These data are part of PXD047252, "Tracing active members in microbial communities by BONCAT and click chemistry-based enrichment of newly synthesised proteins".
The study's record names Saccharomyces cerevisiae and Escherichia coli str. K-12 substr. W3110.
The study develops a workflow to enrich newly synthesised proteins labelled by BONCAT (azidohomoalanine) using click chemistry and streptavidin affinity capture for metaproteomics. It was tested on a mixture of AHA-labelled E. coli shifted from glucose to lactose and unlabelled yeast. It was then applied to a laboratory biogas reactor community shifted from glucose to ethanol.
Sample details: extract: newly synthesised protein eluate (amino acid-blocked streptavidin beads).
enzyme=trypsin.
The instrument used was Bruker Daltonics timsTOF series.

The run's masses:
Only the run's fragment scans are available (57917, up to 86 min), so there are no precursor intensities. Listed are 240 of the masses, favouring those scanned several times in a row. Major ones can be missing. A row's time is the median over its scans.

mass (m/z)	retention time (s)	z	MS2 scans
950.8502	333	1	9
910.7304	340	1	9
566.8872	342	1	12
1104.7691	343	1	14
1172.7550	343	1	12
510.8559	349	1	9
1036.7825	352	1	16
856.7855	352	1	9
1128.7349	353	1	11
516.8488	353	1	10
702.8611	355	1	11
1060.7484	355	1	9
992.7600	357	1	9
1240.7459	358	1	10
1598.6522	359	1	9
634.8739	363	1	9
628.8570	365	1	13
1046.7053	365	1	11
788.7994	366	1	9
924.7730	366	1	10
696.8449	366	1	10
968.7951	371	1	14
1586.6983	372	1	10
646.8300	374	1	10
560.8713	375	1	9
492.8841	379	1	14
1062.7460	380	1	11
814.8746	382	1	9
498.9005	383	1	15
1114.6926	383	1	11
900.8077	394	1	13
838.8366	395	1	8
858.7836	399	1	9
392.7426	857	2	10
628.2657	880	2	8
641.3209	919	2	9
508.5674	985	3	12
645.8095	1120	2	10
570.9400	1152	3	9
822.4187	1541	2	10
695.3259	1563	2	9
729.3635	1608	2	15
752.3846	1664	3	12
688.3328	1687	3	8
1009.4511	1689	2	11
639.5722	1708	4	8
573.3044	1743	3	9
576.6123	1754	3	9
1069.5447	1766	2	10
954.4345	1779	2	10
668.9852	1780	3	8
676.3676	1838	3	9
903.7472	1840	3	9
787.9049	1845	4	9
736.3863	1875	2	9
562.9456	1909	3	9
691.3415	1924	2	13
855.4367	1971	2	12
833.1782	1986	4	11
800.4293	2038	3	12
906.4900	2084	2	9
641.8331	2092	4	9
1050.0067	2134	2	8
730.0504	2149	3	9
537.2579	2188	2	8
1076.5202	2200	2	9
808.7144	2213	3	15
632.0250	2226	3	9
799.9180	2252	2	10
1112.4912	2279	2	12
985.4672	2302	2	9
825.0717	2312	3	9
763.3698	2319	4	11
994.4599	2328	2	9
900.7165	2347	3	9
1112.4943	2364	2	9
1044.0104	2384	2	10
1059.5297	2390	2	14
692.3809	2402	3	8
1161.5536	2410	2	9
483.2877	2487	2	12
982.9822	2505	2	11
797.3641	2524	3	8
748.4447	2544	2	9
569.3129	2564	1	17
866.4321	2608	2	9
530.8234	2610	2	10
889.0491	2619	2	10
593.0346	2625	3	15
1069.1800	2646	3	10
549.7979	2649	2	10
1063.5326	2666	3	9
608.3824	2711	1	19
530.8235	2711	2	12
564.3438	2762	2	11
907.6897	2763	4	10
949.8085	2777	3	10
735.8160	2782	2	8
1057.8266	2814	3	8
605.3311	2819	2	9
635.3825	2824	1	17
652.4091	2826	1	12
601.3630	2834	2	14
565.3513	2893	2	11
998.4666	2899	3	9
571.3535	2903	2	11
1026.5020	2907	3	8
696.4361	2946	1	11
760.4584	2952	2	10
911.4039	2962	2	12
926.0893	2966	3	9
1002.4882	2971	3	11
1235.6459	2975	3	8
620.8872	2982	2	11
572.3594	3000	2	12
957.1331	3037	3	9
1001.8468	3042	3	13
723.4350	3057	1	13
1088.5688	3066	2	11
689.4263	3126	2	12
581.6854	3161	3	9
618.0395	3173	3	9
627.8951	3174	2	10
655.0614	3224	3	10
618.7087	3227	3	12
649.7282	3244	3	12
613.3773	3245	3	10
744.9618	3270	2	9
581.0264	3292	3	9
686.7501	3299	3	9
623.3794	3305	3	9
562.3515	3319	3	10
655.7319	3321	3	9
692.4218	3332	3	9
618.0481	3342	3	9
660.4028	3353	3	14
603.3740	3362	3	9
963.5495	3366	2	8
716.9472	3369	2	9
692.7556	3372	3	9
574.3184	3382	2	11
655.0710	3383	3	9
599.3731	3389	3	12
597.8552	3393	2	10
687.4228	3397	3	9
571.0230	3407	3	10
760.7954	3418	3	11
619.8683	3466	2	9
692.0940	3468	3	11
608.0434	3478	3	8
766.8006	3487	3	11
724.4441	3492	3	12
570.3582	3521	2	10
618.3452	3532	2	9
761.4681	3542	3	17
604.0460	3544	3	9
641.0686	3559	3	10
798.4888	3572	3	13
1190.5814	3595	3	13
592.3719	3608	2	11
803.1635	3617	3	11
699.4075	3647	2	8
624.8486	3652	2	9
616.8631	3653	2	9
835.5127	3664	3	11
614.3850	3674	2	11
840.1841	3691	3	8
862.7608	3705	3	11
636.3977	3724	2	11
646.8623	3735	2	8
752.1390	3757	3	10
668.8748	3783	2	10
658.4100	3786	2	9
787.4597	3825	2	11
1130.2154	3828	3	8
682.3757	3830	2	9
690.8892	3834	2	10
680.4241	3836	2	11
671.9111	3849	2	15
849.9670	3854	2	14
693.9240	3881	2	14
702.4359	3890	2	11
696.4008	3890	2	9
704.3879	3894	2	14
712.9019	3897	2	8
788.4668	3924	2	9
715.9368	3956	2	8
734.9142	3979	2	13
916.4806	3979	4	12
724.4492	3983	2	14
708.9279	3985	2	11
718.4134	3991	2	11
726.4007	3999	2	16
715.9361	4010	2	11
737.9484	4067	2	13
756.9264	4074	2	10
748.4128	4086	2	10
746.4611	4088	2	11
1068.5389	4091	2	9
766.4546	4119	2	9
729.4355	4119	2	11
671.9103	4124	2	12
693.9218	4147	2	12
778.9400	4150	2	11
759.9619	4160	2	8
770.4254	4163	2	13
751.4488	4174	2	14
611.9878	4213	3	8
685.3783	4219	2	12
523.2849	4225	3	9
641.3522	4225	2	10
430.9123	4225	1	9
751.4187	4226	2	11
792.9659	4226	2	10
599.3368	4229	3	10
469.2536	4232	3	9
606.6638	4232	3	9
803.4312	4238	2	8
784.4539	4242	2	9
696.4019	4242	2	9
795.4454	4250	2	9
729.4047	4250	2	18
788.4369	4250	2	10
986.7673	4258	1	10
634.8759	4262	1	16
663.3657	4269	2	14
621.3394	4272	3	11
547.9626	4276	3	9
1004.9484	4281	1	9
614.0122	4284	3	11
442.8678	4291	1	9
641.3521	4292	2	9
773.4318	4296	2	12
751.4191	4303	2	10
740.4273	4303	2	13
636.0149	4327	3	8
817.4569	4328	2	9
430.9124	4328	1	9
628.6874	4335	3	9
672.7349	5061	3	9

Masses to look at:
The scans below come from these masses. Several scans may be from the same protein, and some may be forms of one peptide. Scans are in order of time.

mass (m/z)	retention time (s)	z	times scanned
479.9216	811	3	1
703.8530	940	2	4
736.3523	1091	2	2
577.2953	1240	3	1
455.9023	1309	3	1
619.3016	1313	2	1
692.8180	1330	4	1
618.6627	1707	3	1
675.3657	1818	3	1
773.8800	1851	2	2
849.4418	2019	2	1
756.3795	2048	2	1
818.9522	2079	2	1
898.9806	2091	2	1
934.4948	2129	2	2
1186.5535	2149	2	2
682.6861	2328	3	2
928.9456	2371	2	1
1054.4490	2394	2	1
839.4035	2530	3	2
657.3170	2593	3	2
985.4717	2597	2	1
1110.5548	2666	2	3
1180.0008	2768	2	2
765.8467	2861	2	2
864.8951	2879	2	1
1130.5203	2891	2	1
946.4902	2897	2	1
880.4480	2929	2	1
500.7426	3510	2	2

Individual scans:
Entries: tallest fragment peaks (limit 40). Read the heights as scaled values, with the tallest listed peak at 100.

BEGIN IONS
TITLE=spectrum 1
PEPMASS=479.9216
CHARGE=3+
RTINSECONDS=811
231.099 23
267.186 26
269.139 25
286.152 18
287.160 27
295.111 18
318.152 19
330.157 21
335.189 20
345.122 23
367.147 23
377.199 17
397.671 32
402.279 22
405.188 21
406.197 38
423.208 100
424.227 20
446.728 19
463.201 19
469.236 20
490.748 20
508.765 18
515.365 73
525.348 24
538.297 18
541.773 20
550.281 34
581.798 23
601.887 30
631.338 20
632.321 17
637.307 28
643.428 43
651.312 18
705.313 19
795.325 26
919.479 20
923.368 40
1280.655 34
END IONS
Peptide call: ERHPDC[+57.0215]QIVKR (probable)
Source protein: Large ribosomal subunit protein bL36B (ykgO, Q2EEQ2)
Identified fragments: 402.279: y3; 515.365: y4; 643.428: y5; 286.152: b2; 423.208: b3; 318.152: b5²⁺; 795.325: b6; 923.368: b7; 632.321: b10²⁺

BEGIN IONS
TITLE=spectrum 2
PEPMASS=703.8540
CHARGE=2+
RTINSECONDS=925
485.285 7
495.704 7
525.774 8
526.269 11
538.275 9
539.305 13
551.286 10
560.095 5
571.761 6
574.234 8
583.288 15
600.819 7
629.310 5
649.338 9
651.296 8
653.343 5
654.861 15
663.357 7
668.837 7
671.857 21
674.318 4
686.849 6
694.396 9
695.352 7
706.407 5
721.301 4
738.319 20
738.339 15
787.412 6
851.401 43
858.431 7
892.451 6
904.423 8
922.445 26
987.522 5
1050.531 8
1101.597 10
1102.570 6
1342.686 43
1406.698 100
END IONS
Peptide call: AAVDKALSNNM[+15.9949]TR (secure)
Source protein: Probable transcriptional regulatory protein YebC (yebC, P0A8A0)
Identified fragments: 651.296: y5; 738.319: y6; 851.401: y7; 922.445: y8; 1050.531: y9; 525.774: y9²⁺; 583.288: y10²⁺; 721.301: y6-NH3; 787.412: y7-CH4SO; 904.423: y8-H2O; 551.286: y10-CH4SO²⁺; 671.857: precursor-CH4SO²⁺; 695.352: precursor-NH3²⁺

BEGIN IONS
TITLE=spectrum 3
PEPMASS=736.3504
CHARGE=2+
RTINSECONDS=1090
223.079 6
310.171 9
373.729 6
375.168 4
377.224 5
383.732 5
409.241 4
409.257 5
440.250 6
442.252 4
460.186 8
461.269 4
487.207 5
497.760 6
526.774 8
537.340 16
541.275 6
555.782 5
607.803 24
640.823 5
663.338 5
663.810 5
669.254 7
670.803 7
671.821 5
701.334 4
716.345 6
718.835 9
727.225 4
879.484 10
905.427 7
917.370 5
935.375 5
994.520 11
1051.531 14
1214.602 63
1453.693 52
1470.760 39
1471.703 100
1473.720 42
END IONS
Peptide call: EQYGDDQVKVYK (secure)
Source protein: Glutathione reductase (gor, P06715)
Identified fragments: 310.171: y2; 409.241: y3; 537.340: y4; 879.484: y7; 440.250: y7²⁺; 994.520: y8; 497.760: y8²⁺; 1051.531: y9; 1214.602: y10; 607.803: y10²⁺; 671.821: y11²⁺; 935.375: b8; 460.186: b4-H2O; 917.370: b8-H2O; 1471.703: precursor

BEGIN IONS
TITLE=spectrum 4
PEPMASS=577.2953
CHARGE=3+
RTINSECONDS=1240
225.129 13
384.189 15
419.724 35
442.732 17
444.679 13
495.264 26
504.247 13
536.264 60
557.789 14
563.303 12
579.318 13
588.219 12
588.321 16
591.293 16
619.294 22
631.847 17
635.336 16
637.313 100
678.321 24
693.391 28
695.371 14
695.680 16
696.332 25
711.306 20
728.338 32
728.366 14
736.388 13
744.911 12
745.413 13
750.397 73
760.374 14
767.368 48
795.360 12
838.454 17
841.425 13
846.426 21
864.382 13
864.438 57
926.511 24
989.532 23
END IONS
Peptide call: HDKLSDAVNLTGGTSSK (probable)
Source protein: Colicin I receptor (cirA, P17315)
Identified fragments: 536.264: y6; 637.313: y7; 750.397: y8; 864.438: y9; 696.332: b6; 767.368: b7; 384.189: b7²⁺; 619.294: y7-H2O; 846.426: y9-H2O; 563.303: b5-H2O; 678.321: b6-H2O

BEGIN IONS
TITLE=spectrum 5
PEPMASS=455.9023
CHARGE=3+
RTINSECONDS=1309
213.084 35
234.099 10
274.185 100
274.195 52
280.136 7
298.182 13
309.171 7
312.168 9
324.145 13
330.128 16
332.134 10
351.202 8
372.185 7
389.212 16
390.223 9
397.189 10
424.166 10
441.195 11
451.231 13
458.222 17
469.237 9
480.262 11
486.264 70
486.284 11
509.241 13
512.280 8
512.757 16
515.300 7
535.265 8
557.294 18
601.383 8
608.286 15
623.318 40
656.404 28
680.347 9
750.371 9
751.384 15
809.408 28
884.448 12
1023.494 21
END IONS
Peptide call: KDVDVWHPDVR (secure)
Source protein: Oligopeptidase A (prlC, P27298)
Identified fragments: 274.185: y2; 389.212: y3; 486.264: y4; 623.318: y5; 312.168: y5²⁺; 809.408: y6; 1023.494: y8; 458.222: b4; 557.294: b5; 372.185: b6²⁺; 469.237: y4-NH3; 441.195: b4-NH3; 213.084: internal-PD; 324.145: internal-WH; 330.128: internal-DVD

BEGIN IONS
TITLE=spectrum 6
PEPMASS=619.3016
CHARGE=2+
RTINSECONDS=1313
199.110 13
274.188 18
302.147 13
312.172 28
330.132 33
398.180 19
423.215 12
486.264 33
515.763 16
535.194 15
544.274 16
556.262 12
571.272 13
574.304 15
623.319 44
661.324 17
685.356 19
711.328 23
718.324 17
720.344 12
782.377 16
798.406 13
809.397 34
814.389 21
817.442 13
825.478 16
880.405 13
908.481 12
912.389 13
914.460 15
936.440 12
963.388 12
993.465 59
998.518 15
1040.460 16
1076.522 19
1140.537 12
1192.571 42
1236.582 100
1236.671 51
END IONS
Against scan 5, this peptide measures about 128.10 Da lighter. Recurring here: that scan's y2, y4, y5, y5²⁺ and y6. Shifted by that mass: that scan's b4 to 330.132 (b3 here).
Peptide call: DVDVWHPDVR (secure)
Source protein: Oligopeptidase A (prlC, P27298)
Identified fragments: 274.188: y2; 486.264: y4; 623.319: y5; 312.172: y5²⁺; 809.397: y6; 908.481: y7; 330.132: b3; 423.215: internal-VWH

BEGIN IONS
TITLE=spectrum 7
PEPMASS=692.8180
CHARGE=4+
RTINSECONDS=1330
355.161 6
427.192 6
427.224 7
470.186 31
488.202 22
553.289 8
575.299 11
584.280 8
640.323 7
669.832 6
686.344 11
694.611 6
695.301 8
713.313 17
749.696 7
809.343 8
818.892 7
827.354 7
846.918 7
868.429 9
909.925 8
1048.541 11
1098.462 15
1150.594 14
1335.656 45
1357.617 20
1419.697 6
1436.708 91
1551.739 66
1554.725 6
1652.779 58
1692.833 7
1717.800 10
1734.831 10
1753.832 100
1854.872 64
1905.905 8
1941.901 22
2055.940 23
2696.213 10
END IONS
Peptide call: EKDDPQNSTTTDTGETPRIEGFSSR (probable)
Source protein: Colicin I receptor (cirA, P17315)
Identified fragments: 1048.541: y9; 575.299: y10²⁺; 1335.656: y12; 1436.708: y13; 1551.739: y14; 1652.779: y15; 1753.832: y16; 1854.872: y17; 1941.901: y18; 2055.940: y19; 488.202: b4; 713.313: b6; 827.354: b7; 1419.697: y13-NH3; 868.429: y16-H2O²⁺; 355.161: b3-H2O; 470.186: b4-H2O; 695.301: b6-H2O; 809.343: b7-H2O; 1098.462: b10-H2O; 427.192: internal-PQNS

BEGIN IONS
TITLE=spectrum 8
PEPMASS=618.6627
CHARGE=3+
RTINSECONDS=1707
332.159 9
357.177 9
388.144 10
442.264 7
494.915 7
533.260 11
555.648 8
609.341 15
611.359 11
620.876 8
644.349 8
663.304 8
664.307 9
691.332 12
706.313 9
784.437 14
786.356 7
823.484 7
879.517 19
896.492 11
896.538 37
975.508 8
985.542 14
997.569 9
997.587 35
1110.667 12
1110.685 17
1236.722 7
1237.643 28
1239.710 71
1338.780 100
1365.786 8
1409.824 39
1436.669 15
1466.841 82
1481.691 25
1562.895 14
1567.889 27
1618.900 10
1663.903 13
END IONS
Peptide call: GDNTGAVELTPVAVAAGRR (probable)
Source protein: Glutathione reductase (gor, P06715)
Identified fragments: 896.538: y9; 997.587: y10; 1110.667: y11; 1239.710: y12; 1338.780: y13; 1409.824: y14; 1466.841: y15; 1567.889: y16; 784.437: y16²⁺; 388.144: b4; 879.517: y9-NH3; 611.359: y12-H2O²⁺; 1663.903: y17-H2O; 357.177: internal-GAVE

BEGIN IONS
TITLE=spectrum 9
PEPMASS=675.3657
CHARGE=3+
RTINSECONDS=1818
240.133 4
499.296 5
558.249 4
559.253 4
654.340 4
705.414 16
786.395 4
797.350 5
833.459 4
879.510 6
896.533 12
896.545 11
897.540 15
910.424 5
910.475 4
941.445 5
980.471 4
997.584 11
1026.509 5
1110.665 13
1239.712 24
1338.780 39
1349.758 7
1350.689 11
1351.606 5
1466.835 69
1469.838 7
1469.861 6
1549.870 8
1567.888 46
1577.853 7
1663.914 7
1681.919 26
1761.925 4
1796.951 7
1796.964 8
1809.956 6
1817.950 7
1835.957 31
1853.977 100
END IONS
Against scan 8, this peptide measures about 170.11 Da heavier. Recurring here: that scan's y9, y10, y11, y12, y13, y15 and y16. Moved by the same mass: scan 8's b4 to 558.249 (b6 here).
Peptide call: AVGDNTGAVELTPVAVAAGRR (secure)
Source protein: Glutathione reductase (gor, P06715)
Identified fragments: 896.545: y9; 997.584: y10; 499.296: y10²⁺; 1110.665: y11; 1239.712: y12; 1338.780: y13; 705.414: y14²⁺; 1466.835: y15; 1567.888: y16; 1681.919: y17; 1796.964: y18; 1853.977: y19; 558.249: b6; 879.510: y9-NH3; 1549.870: y16-H2O; 1663.914: y17-H2O; 1835.957: y19-H2O

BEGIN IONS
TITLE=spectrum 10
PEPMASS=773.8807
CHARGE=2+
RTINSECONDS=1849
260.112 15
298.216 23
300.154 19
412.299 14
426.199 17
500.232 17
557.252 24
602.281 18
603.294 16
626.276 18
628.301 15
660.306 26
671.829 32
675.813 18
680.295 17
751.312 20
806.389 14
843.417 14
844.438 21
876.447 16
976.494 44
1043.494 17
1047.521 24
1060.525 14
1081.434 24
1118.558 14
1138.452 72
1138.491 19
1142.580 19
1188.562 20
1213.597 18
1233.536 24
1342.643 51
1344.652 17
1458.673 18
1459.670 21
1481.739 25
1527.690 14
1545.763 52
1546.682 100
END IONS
Peptide call: DALEAAGLKADSAEVS (secure)
Source protein: Probable transcriptional regulatory protein YebC (yebC, P0A8A0)
Identified fragments: 806.389: y8; 976.494: y10; 1047.521: y11; 1118.558: y12; 300.154: b3; 500.232: b5; 628.301: b7; 1142.580: b12; 1213.597: b13; 1342.643: b14; 671.829: b14²⁺

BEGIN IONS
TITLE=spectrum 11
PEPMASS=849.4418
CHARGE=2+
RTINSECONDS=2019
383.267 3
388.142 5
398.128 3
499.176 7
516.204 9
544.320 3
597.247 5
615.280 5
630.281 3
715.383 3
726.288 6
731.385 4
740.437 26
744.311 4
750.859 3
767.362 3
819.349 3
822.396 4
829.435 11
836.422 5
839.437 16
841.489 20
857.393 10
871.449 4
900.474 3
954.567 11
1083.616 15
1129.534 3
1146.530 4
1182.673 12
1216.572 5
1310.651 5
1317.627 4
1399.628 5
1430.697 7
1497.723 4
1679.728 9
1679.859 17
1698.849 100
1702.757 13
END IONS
Compared with scan 8, the neutral mass is about 156.10 Da lighter. Recurring here: that scan's b4. Moved by the same mass: that scan's y9 to 740.437 (y8 here), y10 to 841.489 (y9 here), y11 to 954.567 (y10 here), y12 to 1083.616 (y11 here), y13 to 1182.673 (y12 here).
Peptide call: GDNTGAVELTPVAVAAGR (probable)
Source protein: Glutathione reductase (gor, P06715)
Identified fragments: 544.320: y6; 740.437: y8; 841.489: y9; 954.567: y10; 1083.616: y11; 1182.673: y12; 388.142: b4; 516.204: b6; 615.280: b7; 744.311: b8; 857.393: b9; 499.176: b6-NH3; 597.247: b7-H2O; 726.288: b8-H2O

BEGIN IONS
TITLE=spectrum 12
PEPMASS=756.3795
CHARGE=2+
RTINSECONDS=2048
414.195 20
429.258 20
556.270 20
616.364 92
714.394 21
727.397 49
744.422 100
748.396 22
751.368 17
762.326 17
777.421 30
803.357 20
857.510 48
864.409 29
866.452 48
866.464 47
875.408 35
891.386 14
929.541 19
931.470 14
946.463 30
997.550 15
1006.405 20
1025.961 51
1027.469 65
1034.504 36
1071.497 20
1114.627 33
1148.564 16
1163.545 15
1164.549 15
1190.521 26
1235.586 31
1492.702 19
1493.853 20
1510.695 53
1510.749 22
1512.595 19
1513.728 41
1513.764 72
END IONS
Peptide call: LYAEEEGEVFLGR (uncertain)
Source protein: ATP-dependent zinc metalloprotease FtsH (ftsH, Q8X9L0), if the peptide is right
Identified fragments: 777.421: y7; 1164.549: y10; 1235.586: y11

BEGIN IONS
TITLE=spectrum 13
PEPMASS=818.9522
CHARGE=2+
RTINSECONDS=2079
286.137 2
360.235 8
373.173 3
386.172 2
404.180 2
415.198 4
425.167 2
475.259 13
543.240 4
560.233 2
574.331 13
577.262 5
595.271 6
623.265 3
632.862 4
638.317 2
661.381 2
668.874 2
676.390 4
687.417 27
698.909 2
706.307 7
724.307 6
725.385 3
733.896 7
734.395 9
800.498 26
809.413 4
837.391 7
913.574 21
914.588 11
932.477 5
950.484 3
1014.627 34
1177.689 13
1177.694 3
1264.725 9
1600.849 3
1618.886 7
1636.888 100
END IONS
Peptide call: GLDSSYTLILVDGKR (secure)
Source protein: Colicin I receptor (cirA, P17315)
Identified fragments: 360.235: y3; 475.259: y4; 574.331: y5; 687.417: y6; 800.498: y7; 913.574: y8; 1014.627: y9; 1177.694: y10; 1264.725: y11; 632.862: y11²⁺; 676.390: y12²⁺; 733.896: y13²⁺; 286.137: b3; 373.173: b4; 623.265: b6; 724.307: b7; 837.391: b8; 950.484: b9; 725.385: y13-NH3²⁺; 706.307: b7-H2O; 932.477: b9-H2O; 595.271: a6; 1636.888: precursor; 734.395: y13²⁺ iso1

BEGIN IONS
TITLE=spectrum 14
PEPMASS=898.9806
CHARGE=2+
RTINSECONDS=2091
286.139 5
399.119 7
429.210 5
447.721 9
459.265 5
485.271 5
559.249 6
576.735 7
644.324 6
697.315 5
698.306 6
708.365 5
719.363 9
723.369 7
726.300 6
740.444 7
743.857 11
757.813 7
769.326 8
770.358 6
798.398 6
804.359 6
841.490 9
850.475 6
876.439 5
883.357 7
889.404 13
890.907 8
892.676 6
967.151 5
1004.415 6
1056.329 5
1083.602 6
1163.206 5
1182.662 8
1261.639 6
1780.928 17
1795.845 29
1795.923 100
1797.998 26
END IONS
Against scan 11, the neutral mass is about 99.08 Da heavier. Shared peaks include scan 11's y8, y9, y11 and y12.
Peptide call: VGDNTGAVELTPVAVAAGR (uncertain)
Source protein: Glutathione reductase (gor, P06715), if the peptide is right
Identified fragments: 740.444: y8; 841.490: y9; 1083.602: y11; 1182.662: y12; 697.315: b8-NH3

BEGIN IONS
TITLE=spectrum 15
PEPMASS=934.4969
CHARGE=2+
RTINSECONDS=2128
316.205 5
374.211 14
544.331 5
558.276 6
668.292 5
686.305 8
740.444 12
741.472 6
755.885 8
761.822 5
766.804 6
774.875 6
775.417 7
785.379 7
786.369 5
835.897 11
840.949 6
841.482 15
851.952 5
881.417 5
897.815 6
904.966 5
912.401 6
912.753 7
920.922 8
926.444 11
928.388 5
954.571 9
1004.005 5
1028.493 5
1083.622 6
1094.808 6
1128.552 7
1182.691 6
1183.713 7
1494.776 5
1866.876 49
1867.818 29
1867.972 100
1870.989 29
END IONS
Compared with scan 9, the neutral mass is about 156.10 Da lighter. Shifted by that mass: that scan's y9 to 740.444 (y8 here), y10 to 841.482 (y9 here), y11 to 954.571 (y10 here), y12 to 1083.622 (y11 here), y13 to 1182.691 (y12 here).
Peptide call: AVGDNTGAVELTPVAVAAGR (probable)
Source protein: Glutathione reductase (gor, P06715)
Identified fragments: 374.211: y4; 740.444: y8; 841.482: y9; 954.571: y10; 1083.622: y11; 1182.691: y12; 686.305: b8; 785.379: b9; 1128.552: b12; 1494.776: b16; 668.292: b8-H2O

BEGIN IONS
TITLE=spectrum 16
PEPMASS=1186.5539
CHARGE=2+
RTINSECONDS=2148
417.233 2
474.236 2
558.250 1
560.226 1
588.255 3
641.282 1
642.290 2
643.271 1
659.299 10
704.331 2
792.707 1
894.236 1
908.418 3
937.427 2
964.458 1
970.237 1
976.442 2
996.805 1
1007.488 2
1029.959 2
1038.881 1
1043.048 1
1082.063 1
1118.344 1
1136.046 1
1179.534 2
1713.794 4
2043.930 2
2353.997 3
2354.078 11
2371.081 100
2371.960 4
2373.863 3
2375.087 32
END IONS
Peptide call: TSDVNAAPGYQNFVGFETGANGR (probable)
Source protein: Colicin I receptor (cirA, P17315)
Identified fragments: 474.236: y5; 704.331: y7; 908.418: y9; 1007.488: y10; 1713.794: y16; 588.255: b6; 659.299: b7; 976.442: b10; 641.282: b7-H2O

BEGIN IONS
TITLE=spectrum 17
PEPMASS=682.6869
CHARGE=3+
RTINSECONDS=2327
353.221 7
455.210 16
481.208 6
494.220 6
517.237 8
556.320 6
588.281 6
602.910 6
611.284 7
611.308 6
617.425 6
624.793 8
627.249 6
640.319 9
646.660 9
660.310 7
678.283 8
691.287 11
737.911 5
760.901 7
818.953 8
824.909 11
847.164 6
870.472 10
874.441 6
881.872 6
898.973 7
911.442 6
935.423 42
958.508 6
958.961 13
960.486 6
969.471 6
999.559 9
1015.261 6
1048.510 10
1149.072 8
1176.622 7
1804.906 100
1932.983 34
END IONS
Peptide call: IQGVETELKIPFNDEWK (probable)
Source protein: Colicin I receptor (cirA, P17315)
Identified fragments: 935.423: y7; 1048.510: y8; 1176.622: y9; 824.909: y13²⁺; 874.441: y14²⁺; 1804.906: y15; 1932.983: y16; 870.472: b8; 556.320: b10²⁺; 611.308: b6-NH3

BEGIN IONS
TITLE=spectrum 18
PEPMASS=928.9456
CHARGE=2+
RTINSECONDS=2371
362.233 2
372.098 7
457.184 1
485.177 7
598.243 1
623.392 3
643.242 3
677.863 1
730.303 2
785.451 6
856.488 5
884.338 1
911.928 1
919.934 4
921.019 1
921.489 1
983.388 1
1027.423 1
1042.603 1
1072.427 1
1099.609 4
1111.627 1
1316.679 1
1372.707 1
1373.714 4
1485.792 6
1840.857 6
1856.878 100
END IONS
Peptide call: C[+57.0215]GGN[-17.0265]LGTDGSVAYLFSKK (uncertain)
Source protein: Probable transcriptional regulatory protein YebC (yebC, P0A8A0), if the peptide is right
Identified fragments: 362.233: y3; 785.451: y6; 856.488: y7; 1042.603: y9; 1099.609: y10; 1372.707: y13; 1485.792: y14; 372.098: b4; 485.177: b5; 643.242: b7; 1072.427: b12; 677.863: y13-H2O²⁺; 983.388: b11-H2O; 457.184: a5; 919.934: precursor-H2O²⁺; 1856.878: precursor

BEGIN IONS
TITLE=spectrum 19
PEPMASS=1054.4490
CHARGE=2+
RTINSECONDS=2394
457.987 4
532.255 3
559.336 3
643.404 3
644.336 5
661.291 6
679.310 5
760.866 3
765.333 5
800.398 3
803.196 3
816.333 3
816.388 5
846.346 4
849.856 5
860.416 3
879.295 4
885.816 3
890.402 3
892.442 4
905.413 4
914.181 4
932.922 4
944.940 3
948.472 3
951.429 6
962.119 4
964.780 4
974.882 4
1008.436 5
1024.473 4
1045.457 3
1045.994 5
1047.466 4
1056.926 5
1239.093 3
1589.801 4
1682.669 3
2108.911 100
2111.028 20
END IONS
Peptide call: LIDMLEDC[+57.0215]DDVQEVYHN (uncertain)
Source protein: Probable transcriptional regulatory protein YebC (yebC, P0A8A0), if the peptide is right
Identified fragments: 532.255: y4; 661.291: y5; 1045.457: precursor-H2O²⁺

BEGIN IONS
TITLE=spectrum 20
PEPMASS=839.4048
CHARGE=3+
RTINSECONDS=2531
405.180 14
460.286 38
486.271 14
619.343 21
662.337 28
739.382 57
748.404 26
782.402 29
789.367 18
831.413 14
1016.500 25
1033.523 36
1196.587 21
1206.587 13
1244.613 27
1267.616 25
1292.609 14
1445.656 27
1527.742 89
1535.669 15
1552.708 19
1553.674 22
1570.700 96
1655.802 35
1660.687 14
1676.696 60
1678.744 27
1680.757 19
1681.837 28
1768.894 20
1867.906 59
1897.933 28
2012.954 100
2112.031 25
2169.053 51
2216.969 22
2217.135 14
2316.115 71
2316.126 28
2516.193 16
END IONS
Peptide call: AEFGVDELQPWDIAYYSEKQK (secure)
Source protein: Oligopeptidase A (prlC, P27298)
Identified fragments: 619.343: y5; 782.402: y6; 1016.500: y8; 1244.613: y10; 1527.742: y12; 1655.802: y13; 1768.894: y14; 1897.933: y15; 2012.954: y16; 2112.031: y17; 2169.053: y18; 2316.115: y19; 405.180: b4; 2516.193: precursor

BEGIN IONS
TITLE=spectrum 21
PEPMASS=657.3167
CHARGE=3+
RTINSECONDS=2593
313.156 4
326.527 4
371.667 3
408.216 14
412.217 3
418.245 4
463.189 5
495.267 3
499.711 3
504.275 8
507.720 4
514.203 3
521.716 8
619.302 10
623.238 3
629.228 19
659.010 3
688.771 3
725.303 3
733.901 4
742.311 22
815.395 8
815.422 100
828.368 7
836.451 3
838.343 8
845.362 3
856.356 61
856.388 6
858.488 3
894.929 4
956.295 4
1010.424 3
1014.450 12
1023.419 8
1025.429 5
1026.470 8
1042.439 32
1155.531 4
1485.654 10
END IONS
Peptide call: HNDFDLNWIPVDSIER (secure)
Source protein: Colicin I receptor (cirA, P17315)
Identified fragments: 504.275: y4; 619.302: y5; 815.422: y7; 408.216: y7²⁺; 514.203: b4; 629.228: b5; 742.311: b6; 856.356: b7; 1042.439: b8; 521.716: b8²⁺; 1155.531: b9; 838.343: b7-H2O

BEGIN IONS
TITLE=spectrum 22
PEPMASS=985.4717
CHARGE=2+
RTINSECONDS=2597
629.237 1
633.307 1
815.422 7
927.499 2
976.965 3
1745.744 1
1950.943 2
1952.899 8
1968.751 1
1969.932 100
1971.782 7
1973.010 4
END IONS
Peptide call: HNDFDLNWIPVDSIER (uncertain)
Source protein: Colicin I receptor (cirA, P17315), if the peptide is right
Identified fragments: 815.422: y7; 629.237: b5; 976.965: precursor-NH3²⁺; 1969.932: precursor

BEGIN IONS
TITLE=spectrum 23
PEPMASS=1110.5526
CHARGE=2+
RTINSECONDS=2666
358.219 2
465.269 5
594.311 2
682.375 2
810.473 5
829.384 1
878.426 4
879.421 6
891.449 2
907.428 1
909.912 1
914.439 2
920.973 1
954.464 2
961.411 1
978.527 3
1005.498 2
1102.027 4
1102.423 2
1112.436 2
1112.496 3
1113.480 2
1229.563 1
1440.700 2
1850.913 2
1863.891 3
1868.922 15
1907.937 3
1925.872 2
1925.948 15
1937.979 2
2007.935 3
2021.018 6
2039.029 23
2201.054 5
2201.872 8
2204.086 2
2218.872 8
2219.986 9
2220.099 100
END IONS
Peptide call: IVGSPDLKPETSESWELGLY (secure)
Source protein: Colicin I receptor (cirA, P17315)
Identified fragments: 465.269: y4; 594.311: y5; 1863.891: y16; 2007.935: y18; 682.375: b7; 810.473: b8; 1440.700: b14; 878.426: b16²⁺; 1868.922: b17; 1925.948: b18; 2039.029: b19; 1850.913: b17-H2O; 1907.937: b18-H2O; 954.464: b18-H2O²⁺; 2021.018: b19-H2O; 1102.027: precursor-NH3²⁺; 2220.099: precursor

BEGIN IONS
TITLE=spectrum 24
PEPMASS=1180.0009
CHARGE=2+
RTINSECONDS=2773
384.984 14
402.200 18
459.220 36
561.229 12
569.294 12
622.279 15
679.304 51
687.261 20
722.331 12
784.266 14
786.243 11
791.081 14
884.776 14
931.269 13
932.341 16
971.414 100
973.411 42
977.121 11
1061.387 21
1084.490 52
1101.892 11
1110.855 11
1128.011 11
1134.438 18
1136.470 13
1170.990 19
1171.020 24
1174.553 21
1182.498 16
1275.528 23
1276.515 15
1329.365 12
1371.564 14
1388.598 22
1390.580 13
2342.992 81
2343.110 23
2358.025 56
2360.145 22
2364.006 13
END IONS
Peptide call: GVGGDDDANMETIIYEGYGPGGTA (probable)
Source protein: Probable transcriptional regulatory protein YebC (yebC, P0A8A0)
Identified fragments: 402.200: y5; 459.220: y6; 622.279: y7; 679.304: y8; 971.414: y10; 1084.490: y11; 687.261: b8; 932.341: b10; 1061.387: b11; 1275.528: b13; 1388.598: b14; 784.266: b9-NH3; 1371.564: b14-NH3; 1170.990: precursor-H2O²⁺

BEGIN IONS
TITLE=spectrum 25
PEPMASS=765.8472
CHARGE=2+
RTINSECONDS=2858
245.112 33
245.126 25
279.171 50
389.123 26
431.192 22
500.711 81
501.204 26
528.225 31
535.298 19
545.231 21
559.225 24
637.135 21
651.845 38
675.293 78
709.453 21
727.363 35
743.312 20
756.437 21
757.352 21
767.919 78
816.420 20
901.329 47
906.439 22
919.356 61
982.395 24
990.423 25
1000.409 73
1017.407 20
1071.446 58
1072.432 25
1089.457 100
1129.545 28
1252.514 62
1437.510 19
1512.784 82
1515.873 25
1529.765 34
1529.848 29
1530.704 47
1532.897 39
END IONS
Peptide call: C[+57.0215]GGNLGTDGSVAYLF (probable)
Source protein: Probable transcriptional regulatory protein YebC (yebC, P0A8A0)
Identified fragments: 279.171: y2; 389.123: b4; 559.225: b6; 919.356: b10; 1089.457: b12; 1252.514: b13; 901.329: b10-H2O; 1000.409: b11-H2O; 1071.446: b12-H2O; 1072.432: b12-NH3

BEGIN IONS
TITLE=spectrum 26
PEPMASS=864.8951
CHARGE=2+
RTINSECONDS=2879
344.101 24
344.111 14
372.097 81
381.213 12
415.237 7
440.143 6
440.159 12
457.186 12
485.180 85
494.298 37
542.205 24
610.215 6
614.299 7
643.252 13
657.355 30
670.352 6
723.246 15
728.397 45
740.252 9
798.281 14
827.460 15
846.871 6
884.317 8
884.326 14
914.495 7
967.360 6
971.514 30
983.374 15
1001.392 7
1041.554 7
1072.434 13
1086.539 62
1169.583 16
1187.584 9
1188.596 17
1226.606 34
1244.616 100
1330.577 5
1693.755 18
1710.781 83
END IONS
Peptide call: C[+57.0215]GGN[-17.0265]LGTDGSVAYLFSK (favoured)
Source protein: Probable transcriptional regulatory protein YebC (yebC, P0A8A0), if the peptide is right
Identified fragments: 381.213: y3; 494.298: y4; 657.355: y5; 728.397: y6; 827.460: y7; 914.495: y8; 971.514: y9; 1086.539: y10; 1187.584: y11; 1244.616: y12; 372.097: b4; 485.180: b5; 542.205: b6; 643.252: b7; 1001.392: b11; 1072.434: b12; 1169.583: y11-H2O; 1226.606: y12-H2O; 614.299: y12-NH3²⁺; 670.352: y13-H2O²⁺; 740.252: b8-H2O; 798.281: b9-NH3; 884.317: b10-H2O; 983.374: b11-H2O; 1330.577: b14-H2O; 344.101: a4; 457.186: a5

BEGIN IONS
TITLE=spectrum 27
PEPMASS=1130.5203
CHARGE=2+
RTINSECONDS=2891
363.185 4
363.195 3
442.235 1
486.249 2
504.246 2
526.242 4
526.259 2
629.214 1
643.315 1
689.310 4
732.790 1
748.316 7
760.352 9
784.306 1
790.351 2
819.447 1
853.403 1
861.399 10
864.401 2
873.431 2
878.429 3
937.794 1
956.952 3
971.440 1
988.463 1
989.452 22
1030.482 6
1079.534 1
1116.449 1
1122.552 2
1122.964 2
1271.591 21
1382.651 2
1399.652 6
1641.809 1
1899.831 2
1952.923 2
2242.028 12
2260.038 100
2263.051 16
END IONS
Against scan 20, the neutral mass is about 256.17 Da lighter. Moved by the same mass: scan 20's y5 to 363.185 (y3 here), y6 to 526.242 (y4 here), y10 to 988.463 (y8 here), y12 to 1271.591 (y10 here), y13 to 1399.652 (y11 here).
Peptide call: AEFGVDELQPWDIAYYSEK (secure)
Source protein: Oligopeptidase A (prlC, P27298)
Identified fragments: 363.185: y3; 526.242: y4; 689.310: y5; 760.352: y6; 873.431: y7; 988.463: y8; 1271.591: y10; 1399.652: y11; 956.952: y16²⁺; 1030.482: y17²⁺; 504.246: b5; 748.316: b7; 861.399: b8; 989.452: b9; 971.440: b9-H2O; 2260.038: precursor

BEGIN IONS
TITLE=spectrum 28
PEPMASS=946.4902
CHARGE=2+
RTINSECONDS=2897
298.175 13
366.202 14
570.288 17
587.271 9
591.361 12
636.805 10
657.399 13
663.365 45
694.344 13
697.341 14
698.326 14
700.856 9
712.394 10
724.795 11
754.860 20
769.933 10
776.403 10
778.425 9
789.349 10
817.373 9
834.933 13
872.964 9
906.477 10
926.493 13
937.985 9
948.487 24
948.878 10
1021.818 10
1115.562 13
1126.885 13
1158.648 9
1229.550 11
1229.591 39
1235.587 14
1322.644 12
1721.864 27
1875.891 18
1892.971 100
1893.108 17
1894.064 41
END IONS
Peptide call: LGPLLYAEEEGEVFLGR (probable)
Source protein: ATP-dependent zinc metalloprotease FtsH (ftsH, Q8X9L0)
Identified fragments: 591.361: y5; 906.477: y8; 1235.587: y11; 1721.864: y15; 657.399: b6; 1115.562: b10; 937.985: precursor-NH3²⁺

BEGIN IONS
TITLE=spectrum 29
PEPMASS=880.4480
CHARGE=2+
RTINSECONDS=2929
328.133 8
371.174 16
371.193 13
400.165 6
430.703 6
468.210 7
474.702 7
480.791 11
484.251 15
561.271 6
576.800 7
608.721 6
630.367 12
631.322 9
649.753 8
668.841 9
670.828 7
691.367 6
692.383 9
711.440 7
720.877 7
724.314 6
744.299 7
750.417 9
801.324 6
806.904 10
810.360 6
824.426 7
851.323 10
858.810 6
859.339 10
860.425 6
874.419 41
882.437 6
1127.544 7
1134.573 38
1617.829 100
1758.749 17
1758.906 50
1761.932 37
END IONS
Peptide call: AAPC[+57.0215]IIFIDEIDAVGR (probable)
Source protein: ATP-dependent zinc metalloprotease FtsH (ftsH, Q8X9L0)
Identified fragments: 630.367: y6; 874.419: y8; 1134.573: y10; 1617.829: y14; 400.165: b4; 371.174: internal-PC[+57.0215]I; 631.322: internal-PC[+57.0215]IIF

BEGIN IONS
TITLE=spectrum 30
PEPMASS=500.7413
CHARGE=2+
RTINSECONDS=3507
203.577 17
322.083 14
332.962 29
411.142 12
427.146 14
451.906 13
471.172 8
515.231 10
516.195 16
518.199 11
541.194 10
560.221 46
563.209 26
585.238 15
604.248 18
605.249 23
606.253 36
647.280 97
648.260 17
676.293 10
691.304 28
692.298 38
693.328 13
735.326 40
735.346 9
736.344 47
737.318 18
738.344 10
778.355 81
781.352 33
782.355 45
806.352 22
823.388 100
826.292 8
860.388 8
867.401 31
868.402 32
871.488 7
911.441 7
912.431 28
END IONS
Peptide call: no confident match

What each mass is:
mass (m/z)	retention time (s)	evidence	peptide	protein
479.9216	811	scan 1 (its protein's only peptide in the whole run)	ERHPDC[+57.0215]QIVKR	ykgO (rests on one peptide)
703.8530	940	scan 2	AAVDKALSNNM[+15.9949]TR	yebC
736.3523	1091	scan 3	EQYGDDQVKVYK	gor
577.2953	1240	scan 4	HDKLSDAVNLTGGTSSK	cirA
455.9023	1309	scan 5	KDVDVWHPDVR	prlC
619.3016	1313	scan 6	DVDVWHPDVR	prlC
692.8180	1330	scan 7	EKDDPQNSTTTDTGETPRIEGFSSR	cirA
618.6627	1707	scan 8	GDNTGAVELTPVAVAAGRR	gor
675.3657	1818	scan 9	AVGDNTGAVELTPVAVAAGRR	gor
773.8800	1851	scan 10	DALEAAGLKADSAEVS	yebC
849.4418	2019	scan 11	GDNTGAVELTPVAVAAGR	gor
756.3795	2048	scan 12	LYAEEEGEVFLGR (uncertain)	ftsH, if the peptide is right
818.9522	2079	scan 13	GLDSSYTLILVDGKR	cirA
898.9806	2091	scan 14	VGDNTGAVELTPVAVAAGR (uncertain)	gor, if the peptide is right
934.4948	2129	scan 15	AVGDNTGAVELTPVAVAAGR	gor
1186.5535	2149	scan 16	TSDVNAAPGYQNFVGFETGANGR	cirA
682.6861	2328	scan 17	IQGVETELKIPFNDEWK	cirA
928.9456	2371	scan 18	C[+57.0215]GGN[-17.0265]LGTDGSVAYLFSKK (only a guess)	yebC, if the peptide is right
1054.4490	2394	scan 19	LIDMLEDC[+57.0215]DDVQEVYHN (uncertain)	yebC, if the peptide is right
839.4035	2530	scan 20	AEFGVDELQPWDIAYYSEKQK	prlC
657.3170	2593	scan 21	HNDFDLNWIPVDSIER	cirA
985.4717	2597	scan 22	HNDFDLNWIPVDSIER (uncertain)	cirA, if the peptide is right
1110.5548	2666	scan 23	IVGSPDLKPETSESWELGLY	cirA
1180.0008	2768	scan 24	GVGGDDDANMETIIYEGYGPGGTA	yebC
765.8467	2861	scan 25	C[+57.0215]GGNLGTDGSVAYLF	yebC
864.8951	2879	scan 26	C[+57.0215]GGN[-17.0265]LGTDGSVAYLFSK (uncertain)	yebC, if the peptide is right
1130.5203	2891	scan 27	AEFGVDELQPWDIAYYSEK	prlC
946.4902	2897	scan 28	LGPLLYAEEEGEVFLGR	ftsH
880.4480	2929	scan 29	AAPC[+57.0215]IIFIDEIDAVGR	ftsH
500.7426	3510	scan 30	not assigned	-

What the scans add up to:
- Scans 2, 10, 24 and 25: 4 peptides of Probable transcriptional regulatory protein YebC (yebC, P0A8A0). These scans cover residues 51-63, 73-96, 120-134 and 184-199 of its 246 residues. Scans 18, 19 and 26 may belong here too.
- Scans 3, 8, 9, 11 and 15: 5 peptides of Glutathione reductase (gor, P06715). These scans cover residues 300-320 and 361-372 of its 450 residues. Scan 14 may belong here too.
- Scans 4, 7, 13, 16, 17, 21 and 23: 7 peptides of Colicin I receptor (cirA, P17315). These scans cover residues 93-107, 117-132, 211-235, 340-356, 441-460, 491-513 and 528-544 of its 663 residues. Scan 22 may belong here too.
- Scans 5, 6, 20 and 27: 4 peptides of Oligopeptidase A (prlC, P27298). These scans cover residues 322-342 and 382-392 of its 680 residues.
- Scans 28 and 29: 2 peptides of ATP-dependent zinc metalloprotease FtsH (ftsH, Q8X9L0). These scans cover residues 243-258 and 513-529 of its 644 residues. Scan 12 may belong here too.